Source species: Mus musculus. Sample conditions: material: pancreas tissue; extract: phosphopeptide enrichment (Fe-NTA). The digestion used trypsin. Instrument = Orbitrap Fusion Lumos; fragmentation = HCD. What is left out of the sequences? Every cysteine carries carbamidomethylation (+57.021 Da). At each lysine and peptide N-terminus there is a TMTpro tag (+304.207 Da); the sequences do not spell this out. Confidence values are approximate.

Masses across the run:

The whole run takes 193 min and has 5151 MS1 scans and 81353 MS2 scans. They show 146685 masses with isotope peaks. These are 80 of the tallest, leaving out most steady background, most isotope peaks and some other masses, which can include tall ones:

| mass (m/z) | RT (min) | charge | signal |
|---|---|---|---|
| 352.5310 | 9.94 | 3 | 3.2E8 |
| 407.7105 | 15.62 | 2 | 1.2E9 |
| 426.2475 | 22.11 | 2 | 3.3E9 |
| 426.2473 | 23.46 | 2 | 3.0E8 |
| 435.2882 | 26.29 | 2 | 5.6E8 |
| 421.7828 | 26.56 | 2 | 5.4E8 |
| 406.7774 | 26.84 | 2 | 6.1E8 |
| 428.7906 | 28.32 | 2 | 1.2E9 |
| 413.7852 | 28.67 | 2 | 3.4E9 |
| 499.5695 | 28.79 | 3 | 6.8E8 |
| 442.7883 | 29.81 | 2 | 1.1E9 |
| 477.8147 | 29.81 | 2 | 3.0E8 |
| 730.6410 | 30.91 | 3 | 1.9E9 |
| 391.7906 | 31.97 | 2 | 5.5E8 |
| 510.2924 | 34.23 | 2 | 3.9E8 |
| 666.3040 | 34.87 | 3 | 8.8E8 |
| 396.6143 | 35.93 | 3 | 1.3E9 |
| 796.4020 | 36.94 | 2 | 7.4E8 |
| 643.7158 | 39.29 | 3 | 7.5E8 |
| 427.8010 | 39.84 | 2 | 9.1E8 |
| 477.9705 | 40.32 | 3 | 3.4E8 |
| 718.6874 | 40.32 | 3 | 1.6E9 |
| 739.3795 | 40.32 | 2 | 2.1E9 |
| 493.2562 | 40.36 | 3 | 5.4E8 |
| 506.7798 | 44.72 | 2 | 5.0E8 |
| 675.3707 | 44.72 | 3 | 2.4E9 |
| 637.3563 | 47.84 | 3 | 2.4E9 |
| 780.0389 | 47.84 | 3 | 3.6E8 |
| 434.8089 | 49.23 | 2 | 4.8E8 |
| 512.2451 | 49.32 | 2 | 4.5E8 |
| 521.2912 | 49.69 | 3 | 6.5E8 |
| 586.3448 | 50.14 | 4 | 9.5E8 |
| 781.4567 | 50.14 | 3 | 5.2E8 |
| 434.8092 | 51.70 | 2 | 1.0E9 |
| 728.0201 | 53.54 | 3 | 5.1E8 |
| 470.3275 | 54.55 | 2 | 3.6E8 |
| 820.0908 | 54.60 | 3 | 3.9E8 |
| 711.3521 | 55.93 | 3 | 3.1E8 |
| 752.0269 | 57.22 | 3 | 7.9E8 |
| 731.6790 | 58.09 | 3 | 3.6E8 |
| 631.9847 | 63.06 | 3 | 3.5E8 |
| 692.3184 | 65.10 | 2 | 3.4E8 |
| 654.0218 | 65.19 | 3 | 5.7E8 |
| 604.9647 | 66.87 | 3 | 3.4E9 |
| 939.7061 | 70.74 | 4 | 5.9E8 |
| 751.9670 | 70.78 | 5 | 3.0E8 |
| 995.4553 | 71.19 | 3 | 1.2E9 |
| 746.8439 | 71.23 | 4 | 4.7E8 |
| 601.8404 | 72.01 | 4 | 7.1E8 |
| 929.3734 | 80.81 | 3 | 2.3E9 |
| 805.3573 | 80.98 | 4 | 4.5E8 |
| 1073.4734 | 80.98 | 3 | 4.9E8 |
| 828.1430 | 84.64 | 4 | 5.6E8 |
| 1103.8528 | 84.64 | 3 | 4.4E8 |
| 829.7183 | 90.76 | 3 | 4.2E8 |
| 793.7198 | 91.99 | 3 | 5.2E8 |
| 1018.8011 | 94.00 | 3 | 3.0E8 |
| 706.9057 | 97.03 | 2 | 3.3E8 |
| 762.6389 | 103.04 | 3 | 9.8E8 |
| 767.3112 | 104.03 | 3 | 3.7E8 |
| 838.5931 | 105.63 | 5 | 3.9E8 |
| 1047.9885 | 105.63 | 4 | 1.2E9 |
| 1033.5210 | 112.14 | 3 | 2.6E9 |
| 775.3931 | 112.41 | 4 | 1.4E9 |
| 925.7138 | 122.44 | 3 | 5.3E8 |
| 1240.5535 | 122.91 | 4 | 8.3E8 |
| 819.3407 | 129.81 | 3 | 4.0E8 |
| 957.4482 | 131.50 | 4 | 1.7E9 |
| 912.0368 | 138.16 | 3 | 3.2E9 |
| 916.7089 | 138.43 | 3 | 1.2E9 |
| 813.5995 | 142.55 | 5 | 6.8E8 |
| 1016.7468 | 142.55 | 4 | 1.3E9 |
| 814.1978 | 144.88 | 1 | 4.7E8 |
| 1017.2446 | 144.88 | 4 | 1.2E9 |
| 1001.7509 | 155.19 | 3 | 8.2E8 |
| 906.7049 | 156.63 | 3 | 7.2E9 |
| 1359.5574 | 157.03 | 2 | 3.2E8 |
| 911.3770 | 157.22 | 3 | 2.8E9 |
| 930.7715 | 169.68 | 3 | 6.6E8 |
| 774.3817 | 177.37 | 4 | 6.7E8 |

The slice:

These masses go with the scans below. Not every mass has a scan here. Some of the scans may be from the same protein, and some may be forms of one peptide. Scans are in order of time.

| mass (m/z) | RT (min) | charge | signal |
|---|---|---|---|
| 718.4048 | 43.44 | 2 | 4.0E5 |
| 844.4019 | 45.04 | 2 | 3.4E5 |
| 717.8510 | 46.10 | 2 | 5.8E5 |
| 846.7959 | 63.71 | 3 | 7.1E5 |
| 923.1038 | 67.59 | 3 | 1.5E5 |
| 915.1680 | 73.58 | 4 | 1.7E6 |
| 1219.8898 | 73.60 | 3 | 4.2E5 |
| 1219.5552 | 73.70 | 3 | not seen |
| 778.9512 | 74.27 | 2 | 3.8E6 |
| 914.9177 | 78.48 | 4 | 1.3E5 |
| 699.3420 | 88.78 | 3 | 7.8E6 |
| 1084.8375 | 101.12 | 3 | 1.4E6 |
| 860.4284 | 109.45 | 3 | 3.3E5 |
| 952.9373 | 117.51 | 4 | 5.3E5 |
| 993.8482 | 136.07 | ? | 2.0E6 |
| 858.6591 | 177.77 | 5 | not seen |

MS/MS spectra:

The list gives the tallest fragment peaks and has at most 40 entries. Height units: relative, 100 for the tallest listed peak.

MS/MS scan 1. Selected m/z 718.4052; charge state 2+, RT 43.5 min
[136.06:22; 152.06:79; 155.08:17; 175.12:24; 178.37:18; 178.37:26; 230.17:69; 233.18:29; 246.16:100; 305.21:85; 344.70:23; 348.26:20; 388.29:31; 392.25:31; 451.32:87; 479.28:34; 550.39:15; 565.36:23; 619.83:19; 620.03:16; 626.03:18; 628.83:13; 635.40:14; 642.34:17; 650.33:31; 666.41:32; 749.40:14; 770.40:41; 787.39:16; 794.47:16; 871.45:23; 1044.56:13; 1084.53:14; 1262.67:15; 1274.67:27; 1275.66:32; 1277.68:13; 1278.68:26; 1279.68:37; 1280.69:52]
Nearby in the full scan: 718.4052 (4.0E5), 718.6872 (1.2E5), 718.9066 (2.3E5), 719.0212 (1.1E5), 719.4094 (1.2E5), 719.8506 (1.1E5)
Peak annotations: y(1) +K (451.32) | y(2) +N (565.36) | y(3) +T (666.41) | y(4) +Q (794.47) | y(6) +SY (1044.56) | b(1) +S (392.25) | b(2) +S (479.28) | b(3) +Y (642.34) | b(4) +Q (770.40) | b(5) +T (871.45) | intact tag (305.21)
Possible sequences: {"SSYQTNK": 0.99}

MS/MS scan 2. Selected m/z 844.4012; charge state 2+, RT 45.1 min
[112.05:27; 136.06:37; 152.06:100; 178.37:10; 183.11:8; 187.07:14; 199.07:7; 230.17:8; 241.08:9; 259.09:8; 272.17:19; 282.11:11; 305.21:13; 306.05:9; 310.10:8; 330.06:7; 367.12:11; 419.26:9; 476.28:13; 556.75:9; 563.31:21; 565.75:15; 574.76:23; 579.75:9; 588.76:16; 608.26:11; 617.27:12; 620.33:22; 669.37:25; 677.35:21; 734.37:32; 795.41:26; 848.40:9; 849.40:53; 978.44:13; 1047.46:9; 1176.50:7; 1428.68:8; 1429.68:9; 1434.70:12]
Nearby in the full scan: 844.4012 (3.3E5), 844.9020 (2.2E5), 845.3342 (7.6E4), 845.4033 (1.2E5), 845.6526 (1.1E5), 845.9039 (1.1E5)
Peak annotations: y(2) +PR (272.17) | b(1) +N (419.26) | b(3) +SG (563.31) | y(7)-H3PO4 (669.37) | p-H3PO4++ (795.41) | intact tag (305.21)
Possible sequences: {"NSGATADAGSIS(ph)PR": 0.70, "NSGATADAGS(ph)ISPR": 0.20}

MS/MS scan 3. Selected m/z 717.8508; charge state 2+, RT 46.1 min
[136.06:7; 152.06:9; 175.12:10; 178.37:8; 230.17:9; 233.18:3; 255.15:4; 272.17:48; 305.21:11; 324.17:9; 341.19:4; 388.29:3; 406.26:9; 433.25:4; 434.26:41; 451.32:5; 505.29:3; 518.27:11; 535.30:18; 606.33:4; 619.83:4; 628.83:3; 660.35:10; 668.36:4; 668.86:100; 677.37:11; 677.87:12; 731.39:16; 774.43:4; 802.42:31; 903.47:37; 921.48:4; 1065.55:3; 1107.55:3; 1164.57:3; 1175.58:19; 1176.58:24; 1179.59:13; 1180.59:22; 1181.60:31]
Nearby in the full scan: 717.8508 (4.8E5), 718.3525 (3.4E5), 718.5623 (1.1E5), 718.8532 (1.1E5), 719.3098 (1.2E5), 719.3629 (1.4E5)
Peak annotations: y(1) +R (175.12) | y(2) +P (272.17) | b(1) +E (434.26) | b(3) +PE (660.35) | b(4) +A (731.39) | b(5) +A (802.42) | y(2)-NH3 (255.15) | y(3)-H3PO4 (341.19) | y(5)-H3PO4 (535.30) | y(6)-H3PO4 (606.33) | y(7)-H3PO4 (677.37) | y(9)-H3PO4 (903.47) | b(8)-H3PO4 (1065.55) | a(1) (406.26) | a(5) (774.43) | p-H3PO4++ (668.86) | intact tag (305.21)
Possible sequences: {"EPEAAPPS(ph)PR": 0.99}

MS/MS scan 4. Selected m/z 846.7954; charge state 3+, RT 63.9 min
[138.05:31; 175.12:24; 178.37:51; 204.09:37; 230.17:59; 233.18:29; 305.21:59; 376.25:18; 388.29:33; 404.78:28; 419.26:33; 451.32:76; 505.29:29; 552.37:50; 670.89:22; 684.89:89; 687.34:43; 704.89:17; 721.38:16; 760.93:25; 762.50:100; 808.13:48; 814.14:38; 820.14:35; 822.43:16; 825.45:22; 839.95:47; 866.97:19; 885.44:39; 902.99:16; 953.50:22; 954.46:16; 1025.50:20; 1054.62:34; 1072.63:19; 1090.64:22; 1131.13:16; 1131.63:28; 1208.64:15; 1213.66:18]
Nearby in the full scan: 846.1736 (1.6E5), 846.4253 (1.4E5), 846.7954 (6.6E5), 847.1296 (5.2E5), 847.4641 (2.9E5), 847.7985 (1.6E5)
Peak annotations: y(1) +K (451.32) | y(2) +T (552.37) | y(4) +PI (762.50) | b(1) +N (419.26) | b(4) +SSQ (721.38) | b(5) +T (822.43) | b(8)++ +GGK (684.89) | y(8)-H3PO4 (1072.63) | b(12)-H3PO4++ (839.95) | p-H3PO4+++ (814.14) | intact tag (305.21)
Possible sequences: {"NSSQTGGKPGSS(ph)PITK": 0.75, "NSSQTGGKPGS(ph)SPITK": 0.10}

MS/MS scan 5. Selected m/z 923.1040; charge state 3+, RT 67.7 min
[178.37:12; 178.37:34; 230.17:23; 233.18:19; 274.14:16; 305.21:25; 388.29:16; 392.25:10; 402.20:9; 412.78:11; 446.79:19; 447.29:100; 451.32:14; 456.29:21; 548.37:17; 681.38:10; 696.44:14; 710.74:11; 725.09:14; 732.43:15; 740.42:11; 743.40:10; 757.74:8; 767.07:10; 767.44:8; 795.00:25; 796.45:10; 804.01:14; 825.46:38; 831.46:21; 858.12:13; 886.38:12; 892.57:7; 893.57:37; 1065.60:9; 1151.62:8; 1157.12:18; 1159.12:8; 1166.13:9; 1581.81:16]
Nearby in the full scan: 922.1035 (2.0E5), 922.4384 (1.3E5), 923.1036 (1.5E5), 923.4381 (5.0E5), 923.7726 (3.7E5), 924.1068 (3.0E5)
Peak annotations: none
Possible sequences: unidentified

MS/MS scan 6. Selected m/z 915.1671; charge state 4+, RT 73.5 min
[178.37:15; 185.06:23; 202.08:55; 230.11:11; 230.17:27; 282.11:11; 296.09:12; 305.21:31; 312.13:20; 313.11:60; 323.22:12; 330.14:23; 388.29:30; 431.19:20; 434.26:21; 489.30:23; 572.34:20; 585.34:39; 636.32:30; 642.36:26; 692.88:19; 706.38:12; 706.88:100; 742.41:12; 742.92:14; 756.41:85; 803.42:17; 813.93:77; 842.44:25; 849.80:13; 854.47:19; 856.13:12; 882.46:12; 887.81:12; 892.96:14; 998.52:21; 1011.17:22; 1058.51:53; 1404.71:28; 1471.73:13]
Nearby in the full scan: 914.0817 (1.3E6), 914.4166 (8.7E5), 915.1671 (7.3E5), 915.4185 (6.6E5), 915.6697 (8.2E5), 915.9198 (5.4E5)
Peak annotations: b(1) +E (434.26) | b(3) +SD (636.32) | b(5)++ +TK (585.34) | b(6)++ +N (642.36) | b(7)++ +E (706.88) | b(8)++ +V (756.41) | b(9)++ +N(deam) (813.93) | b(10)++ +G (842.44) | y(2)-H3PO4 (202.08) | y(3)-H3PO4 (330.14) | y(4)-H3PO4 (431.19) | internal-TQ (230.11) | intact tag (305.21)
Possible sequences: {"ESDTKNEVN(deam)GT(ph)SEDIKSEGDTQS(ph)N": 0.90}

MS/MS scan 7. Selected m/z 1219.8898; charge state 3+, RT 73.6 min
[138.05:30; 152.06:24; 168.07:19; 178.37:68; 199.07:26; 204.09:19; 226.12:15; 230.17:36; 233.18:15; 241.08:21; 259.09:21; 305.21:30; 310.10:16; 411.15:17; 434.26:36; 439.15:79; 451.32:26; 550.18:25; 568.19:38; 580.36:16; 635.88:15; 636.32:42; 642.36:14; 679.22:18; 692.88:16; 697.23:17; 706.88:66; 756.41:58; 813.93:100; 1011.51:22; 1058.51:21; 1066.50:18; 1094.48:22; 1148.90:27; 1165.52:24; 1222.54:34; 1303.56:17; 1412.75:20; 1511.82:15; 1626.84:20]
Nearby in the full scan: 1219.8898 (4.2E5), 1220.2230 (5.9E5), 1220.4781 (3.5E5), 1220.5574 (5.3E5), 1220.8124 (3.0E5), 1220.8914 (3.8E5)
Same neutral mass as scan 6, in a different charge state and at about the same time. A modification may sit on another residue here, which would move the fragments between the two sites. Shared peaks include that scan's b(1), b(3), b(6)++, b(7)++, b(8)++ and b(9)++.
Peak annotations: b(1) +E (434.26) | b(3) +SD (636.32) | b(6)++ +TKN (642.36) | b(7) +E (1412.75) | b(7)++ (706.88) | b(8) +V (1511.82) | b(8)++ (756.41) | b(9) +N(deam) (1626.84) | b(9)++ (813.93) | intact tag (305.21)
Possible sequences: {"ESDTKNEVN(deam)GT(ph)S(ph)EDIKSEGDTQSN": 0.60, "none of these": 0.40}

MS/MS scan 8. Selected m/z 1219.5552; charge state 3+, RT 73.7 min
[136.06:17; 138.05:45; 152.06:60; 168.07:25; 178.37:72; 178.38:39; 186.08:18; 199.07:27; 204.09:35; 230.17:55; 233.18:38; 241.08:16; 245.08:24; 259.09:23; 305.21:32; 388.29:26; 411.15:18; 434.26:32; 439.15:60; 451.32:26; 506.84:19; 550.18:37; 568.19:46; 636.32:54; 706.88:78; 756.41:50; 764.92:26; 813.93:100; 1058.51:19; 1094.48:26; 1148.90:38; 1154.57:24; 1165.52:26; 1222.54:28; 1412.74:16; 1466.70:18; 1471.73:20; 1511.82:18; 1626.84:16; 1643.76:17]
Peak annotations: b(1) +E (434.26) | b(3) +SD (636.32) | b(7) (1412.74) | b(7)++ (706.88) | b(8) +V (1511.82) | b(8)++ (756.41) | intact tag (305.21)
Possible sequences: {"ESDTKNEVNGTSEDIKS(ph)EGDTQS(ph)N": 0.10, "ESDTKNEVNGTS(ph)EDIKSEGDTQS(ph)N": 0.10, "ESDTKNEVNGTSEDIKSEGDT(ph)QS(ph)N": 0.10, "ESDTKNEVNGTSEDIKS(ph)EGDT(ph)QSN": 0.05, "none of these": 0.65}

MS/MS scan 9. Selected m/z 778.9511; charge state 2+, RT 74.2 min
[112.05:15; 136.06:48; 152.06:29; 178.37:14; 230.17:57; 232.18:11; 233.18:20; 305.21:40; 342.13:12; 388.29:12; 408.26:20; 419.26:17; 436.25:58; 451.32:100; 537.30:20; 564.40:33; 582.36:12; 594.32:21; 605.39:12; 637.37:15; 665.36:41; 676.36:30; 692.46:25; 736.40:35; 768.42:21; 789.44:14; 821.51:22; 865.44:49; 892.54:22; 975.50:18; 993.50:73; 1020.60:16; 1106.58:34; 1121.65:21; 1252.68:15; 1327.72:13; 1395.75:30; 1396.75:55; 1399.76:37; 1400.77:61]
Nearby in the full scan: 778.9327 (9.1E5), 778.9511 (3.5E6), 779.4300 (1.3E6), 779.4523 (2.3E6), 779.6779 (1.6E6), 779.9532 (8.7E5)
Peak annotations: y(1) +K (451.32) | y(2) +L (564.40) | y(3) +Q (692.46) | y(8) (1121.65) | b(1) +M (436.25) | b(6) (865.44) | b(7) +Q (993.50) | b(8) +L (1106.58) | a(1) (408.26) | intact tag (305.21)
Possible sequences: {"MAAAESQLK": 0.40, "none of these": 0.60}

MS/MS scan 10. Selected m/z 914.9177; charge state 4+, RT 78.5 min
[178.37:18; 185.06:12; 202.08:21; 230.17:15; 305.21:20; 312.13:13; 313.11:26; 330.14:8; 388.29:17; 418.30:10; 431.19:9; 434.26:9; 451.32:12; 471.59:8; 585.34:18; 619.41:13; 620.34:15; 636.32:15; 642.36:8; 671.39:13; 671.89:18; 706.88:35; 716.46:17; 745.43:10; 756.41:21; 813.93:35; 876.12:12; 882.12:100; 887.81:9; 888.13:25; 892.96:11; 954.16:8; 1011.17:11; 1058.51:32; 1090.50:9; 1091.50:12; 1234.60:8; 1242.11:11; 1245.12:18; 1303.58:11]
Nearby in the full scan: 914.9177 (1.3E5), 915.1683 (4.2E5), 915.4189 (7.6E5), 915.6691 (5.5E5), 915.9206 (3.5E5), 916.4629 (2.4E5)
Peak annotations: b(1) +E (434.26) | b(3) +SD (636.32) | b(5)++ +TK (585.34) | b(6)++ +N (642.36) | b(7)++ +E (706.88) | b(8)++ +V (756.41) | y(2)-H3PO4 (202.08) | y(3)-H3PO4 (330.14) | y(4)-H3PO4 (431.19) | intact tag (305.21)
Possible sequences: {"ESDTKNEVNGTSEDIKS(ph)EGDTQS(ph)N": 0.30, "ESDTKNEVNGTS(ph)EDIKSEGDTQS(ph)N": 0.30, "ESDTKNEVNGT(ph)SEDIKSEGDTQS(ph)N": 0.15, "none of these": 0.25}

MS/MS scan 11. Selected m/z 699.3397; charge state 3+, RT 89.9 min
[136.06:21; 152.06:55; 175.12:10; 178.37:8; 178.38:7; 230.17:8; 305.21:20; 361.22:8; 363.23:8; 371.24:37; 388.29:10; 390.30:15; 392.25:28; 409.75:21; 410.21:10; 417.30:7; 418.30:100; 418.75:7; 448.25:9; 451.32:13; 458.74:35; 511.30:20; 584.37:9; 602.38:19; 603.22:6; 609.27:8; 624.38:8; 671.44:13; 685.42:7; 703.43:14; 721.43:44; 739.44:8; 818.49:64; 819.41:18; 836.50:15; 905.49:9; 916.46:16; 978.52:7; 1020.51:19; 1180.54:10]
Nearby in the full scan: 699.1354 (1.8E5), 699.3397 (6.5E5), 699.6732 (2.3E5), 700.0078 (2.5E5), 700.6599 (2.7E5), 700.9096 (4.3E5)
Peak annotations: y(1) +R (175.12) | y(3) +PV (371.24) | y(5) +GT(ph) (609.27) | y(7) +PI (819.41) | y(7)++ (410.21) | y(8) +P (916.46) | y(8)++ (458.74) | b(1) +L (418.30) | b(3) +PS (602.38) | b(4) +T (703.43) | b(6) +SD (905.49) | b(7) +D (1020.51) | b(8) +C (1180.54) | y(5)-H3PO4 (511.30) | y(6)-H3PO4 (624.38) | y(7)-H3PO4 (721.43) | y(7)-H3PO4++ (361.22) | y(8)-H3PO4 (818.49) | y(8)-H3PO4++ (409.75) | y(9)-H3PO4 (978.52) | b(3)-H2O (584.37) | b(4)-H2O (685.42) | a(1) (390.30) | internal-PSTSDD (603.22) | intact tag (305.21)
Possible sequences: {"LPSTSDDCPPIGT(ph)PVR": 0.99}

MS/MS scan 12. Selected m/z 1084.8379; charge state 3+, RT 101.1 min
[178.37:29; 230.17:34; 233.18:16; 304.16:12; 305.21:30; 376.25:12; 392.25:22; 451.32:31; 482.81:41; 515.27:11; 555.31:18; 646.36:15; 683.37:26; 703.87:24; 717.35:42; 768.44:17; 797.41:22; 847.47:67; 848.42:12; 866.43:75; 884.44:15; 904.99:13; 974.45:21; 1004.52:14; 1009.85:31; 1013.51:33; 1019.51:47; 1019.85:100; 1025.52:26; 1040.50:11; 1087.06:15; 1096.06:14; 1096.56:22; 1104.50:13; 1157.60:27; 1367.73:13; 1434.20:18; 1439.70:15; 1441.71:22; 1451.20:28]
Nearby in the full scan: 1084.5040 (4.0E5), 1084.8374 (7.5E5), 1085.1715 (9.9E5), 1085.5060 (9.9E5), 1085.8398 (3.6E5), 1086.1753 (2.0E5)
Peak annotations: y(1) +K (451.32) | y(4) +STE (768.44) | y(7) +PEY (1157.60) | y(9) +PL (1367.73) | y(12)++ +GIR (847.47) | y(13)++ +D (904.99) | b(1) +S (392.25) | b(2) +Y (555.31) | b(3) +Q (683.37) | b(4) +N (797.41) | y(17)-H3PO4++ (1096.06) | b(5)-H3PO4 (866.43) | intact tag (305.21) | y(17)-H3PO4++ isotope (1096.56)
Possible sequences: {"SYQNS(ph)PSS(ph)EDGIRPLPEYSTEK": 0.40, "SYQNS(ph)PS(ph)SEDGIRPLPEYSTEK": 0.35, "SYQNSPS(ph)S(ph)EDGIRPLPEYSTEK": 0.20}

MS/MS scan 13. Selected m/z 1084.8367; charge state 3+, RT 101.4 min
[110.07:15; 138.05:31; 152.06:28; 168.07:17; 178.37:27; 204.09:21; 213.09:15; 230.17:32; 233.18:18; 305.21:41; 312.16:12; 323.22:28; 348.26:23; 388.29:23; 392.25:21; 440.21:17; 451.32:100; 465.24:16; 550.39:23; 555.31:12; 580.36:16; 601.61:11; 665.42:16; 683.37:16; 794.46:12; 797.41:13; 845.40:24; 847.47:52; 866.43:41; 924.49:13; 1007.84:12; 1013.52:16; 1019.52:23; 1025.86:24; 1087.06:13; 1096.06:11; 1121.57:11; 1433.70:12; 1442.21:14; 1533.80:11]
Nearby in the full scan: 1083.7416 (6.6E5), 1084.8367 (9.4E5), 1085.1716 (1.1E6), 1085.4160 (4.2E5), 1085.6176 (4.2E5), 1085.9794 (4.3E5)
Peak annotations: y(1) +K (451.32) | y(2) +E (580.36) | y(12)++ (847.47) | b(1) +S (392.25) | b(2) +Y (555.31) | b(3) +Q (683.37) | b(4) +N (797.41) | y(17)-H3PO4++ (1096.06) | b(5)-H3PO4 (866.43) | intact tag (305.21)
Possible sequences: {"SYQNS(ph)PSS(ph)EDGIRPLPEYSTEK": 0.30, "SYQNS(ph)PS(ph)SEDGIRPLPEYSTEK": 0.25, "SYQNS(ph)PSSEDGIRPLPEYS(ph)TEK": 0.20, "SYQNS(ph)PSSEDGIRPLPEYST(ph)EK": 0.15}

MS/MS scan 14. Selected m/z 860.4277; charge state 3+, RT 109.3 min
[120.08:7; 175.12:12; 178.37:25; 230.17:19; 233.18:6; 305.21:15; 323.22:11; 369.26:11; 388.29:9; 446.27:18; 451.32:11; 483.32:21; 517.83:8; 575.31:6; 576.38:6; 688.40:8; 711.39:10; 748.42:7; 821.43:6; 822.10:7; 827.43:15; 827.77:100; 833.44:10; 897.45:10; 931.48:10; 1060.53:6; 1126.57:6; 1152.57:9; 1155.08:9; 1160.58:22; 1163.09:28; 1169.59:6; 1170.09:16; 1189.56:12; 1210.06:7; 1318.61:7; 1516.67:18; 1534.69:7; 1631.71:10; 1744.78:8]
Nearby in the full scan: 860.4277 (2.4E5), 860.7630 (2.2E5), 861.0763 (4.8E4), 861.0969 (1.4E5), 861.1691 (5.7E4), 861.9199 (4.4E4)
Peak annotations: y(1) +R (175.12) | y(4) +ALS (446.27) | y(5) +E (575.31) | y(6) +L (688.40) | y(8) +NE (931.48) | y(9) +E (1060.53) | y(10) +E (1189.56) | y(11) +E (1318.61) | b(1)++ +K (369.26) | b(3)++ +ID (483.32) | y(13)-H3PO4 (1516.67) | y(14)-H3PO4 (1631.71) | y(15)-H3PO4 (1744.78) | b(4)-H3PO4++ (517.83) | b(7)-H3PO4++ (711.39) | b(10)-H3PO4++ (897.45) | p-H3PO4+++ (827.77) | intact tag (305.21)
Possible sequences: {"KIDS(ph)EEEENELEALSR": 0.99}

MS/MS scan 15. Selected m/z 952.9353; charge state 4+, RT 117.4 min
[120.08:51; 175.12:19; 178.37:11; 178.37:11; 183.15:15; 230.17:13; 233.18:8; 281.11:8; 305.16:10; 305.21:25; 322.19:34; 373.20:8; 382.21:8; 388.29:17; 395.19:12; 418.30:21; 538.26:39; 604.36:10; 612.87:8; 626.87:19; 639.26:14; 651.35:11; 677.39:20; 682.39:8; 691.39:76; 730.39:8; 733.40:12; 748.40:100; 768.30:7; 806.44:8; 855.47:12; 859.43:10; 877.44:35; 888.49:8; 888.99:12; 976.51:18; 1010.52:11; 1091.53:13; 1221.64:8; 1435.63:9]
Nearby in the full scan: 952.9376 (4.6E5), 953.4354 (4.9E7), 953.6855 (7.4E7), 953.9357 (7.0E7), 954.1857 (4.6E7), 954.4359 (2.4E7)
Peak annotations: y(1) +R (175.12) | y(2) +F (322.19) | y(4) +SE (538.26) | y(5) +I (651.35) | y(6) +P (748.40) | y(7) +E (877.44) | b(1) +L (418.30) | b(3) +GE (604.36) | b(4) +E (733.40) | b(6)++ +SK (626.87) | b(7)++ +E (691.39) | y(2)-NH3 (305.16) | y(6)-H2O (730.39) | y(7)-H2O (859.43) | b(7)-H2O++ (682.39) | Imm-F (120.08) | intact tag (305.21)
Possible sequences: {"LGEESKEPPS(ph)DEDEEDNDDIEPISEFR": 0.85, "none of these": 0.15}

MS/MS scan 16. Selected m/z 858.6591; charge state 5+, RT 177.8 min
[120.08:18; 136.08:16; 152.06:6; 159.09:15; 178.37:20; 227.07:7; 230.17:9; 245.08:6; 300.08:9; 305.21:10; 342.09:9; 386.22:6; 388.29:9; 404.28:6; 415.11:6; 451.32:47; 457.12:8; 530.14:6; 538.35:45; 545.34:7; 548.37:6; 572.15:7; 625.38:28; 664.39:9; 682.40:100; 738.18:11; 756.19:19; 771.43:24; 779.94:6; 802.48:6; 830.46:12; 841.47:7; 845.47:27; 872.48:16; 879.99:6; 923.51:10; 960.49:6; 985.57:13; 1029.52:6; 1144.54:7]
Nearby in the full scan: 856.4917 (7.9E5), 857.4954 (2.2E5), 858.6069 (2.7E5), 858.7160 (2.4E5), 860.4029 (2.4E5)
Peak annotations: y(5) (545.34) | y(7) +PE (771.43) | y(7)++ (386.22) | y(8) +T (872.48) | y(9) +I (985.57) | b(1) +V (404.28) | b(11)-H2O++ (779.94) | b(12)-H2O++ (830.46) | b(13)-H2O++ (879.99) | b(14)-H2O++ (923.51) | Imm-W (159.09) | intact tag (305.21)
Possible sequences: {"VLLS(ph)PIRSPTQTVSPGLLCGELAENTWITPEGVTLR": 0.25, "VLLSPIRSPTQTVS(ph)PGLLCGELAENTWITPEGVTLR": 0.15, "VLLSPIRS(ph)PTQTVSPGLLCGELAENTWITPEGVTLR": 0.10, "none of these": 0.50}

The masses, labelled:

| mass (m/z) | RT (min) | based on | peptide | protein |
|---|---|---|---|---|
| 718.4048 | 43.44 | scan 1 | SSYQTNK | Cstb |
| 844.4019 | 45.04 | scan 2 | NSGATADAGSIS(ph)PR (site uncertain) | Ercc5 |
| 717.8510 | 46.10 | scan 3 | EPEAAPPS(ph)PR | Ercc5 |
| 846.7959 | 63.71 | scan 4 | NSSQTGGKPGSS(ph)PITK (site uncertain) | Med1 |
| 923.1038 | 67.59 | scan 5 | unassigned | - |
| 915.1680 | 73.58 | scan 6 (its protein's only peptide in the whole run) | ESDTKNEVN(deam)GT(ph)SEDIKSEGDTQS(ph)N | Luc7l3 (rests on one peptide) |
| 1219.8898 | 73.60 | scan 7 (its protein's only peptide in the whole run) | ESDTKNEVN(deam)GT(ph)S(ph)EDIKSEGDTQSN (uncertain) | Luc7l3, if the peptide is right (rests on one peptide) |
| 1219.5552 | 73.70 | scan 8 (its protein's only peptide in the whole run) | ESDTKNEVNGTSEDIKS(ph)EGDTQS(ph)N (only a guess) | Luc7l3, if the peptide is right (rests on one peptide) |
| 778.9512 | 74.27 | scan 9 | MAAAESQLK (only a guess) | - |
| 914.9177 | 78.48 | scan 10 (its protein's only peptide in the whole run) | ESDTKNEVNGTSEDIKS(ph)EGDTQS(ph)N (only a guess) | Luc7l3, if the peptide is right (rests on one peptide) |
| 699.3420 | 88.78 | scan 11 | LPSTSDDCPPIGT(ph)PVR | Med1 |
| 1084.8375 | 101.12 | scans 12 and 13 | SYQNS(ph)PSS(ph)EDGIRPLPEYSTEK (site uncertain) | Med1 |
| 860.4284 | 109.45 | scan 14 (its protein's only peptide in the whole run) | KIDS(ph)EEEENELEALSR | Kif13a (rests on one peptide) |
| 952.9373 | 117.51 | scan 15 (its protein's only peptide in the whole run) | LGEESKEPPS(ph)DEDEEDNDDIEPISEFR | Clns1a (rests on one peptide) |
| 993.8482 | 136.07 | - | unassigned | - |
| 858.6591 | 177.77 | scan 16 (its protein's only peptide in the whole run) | VLLS(ph)PIRSPTQTVSPGLLCGELAENTWITPEGVTLR (only a guess) | Arhgap31, if the peptide is right (rests on one peptide) |

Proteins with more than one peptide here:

- Scans 2 and 3: 2 peptides of DNA excision repair protein ERCC-5 (Ercc5, P35689). These scans cover residues 334-343 and 373-386 of its 1170 residues.
- Scans 4, 11, 12 and 13: 3 peptides of Mediator of RNA polymerase II transcription subunit 1 (Med1, Q925J9). These scans cover residues 793-808, 1147-1162 and 1477-1498 of its 1575 residues.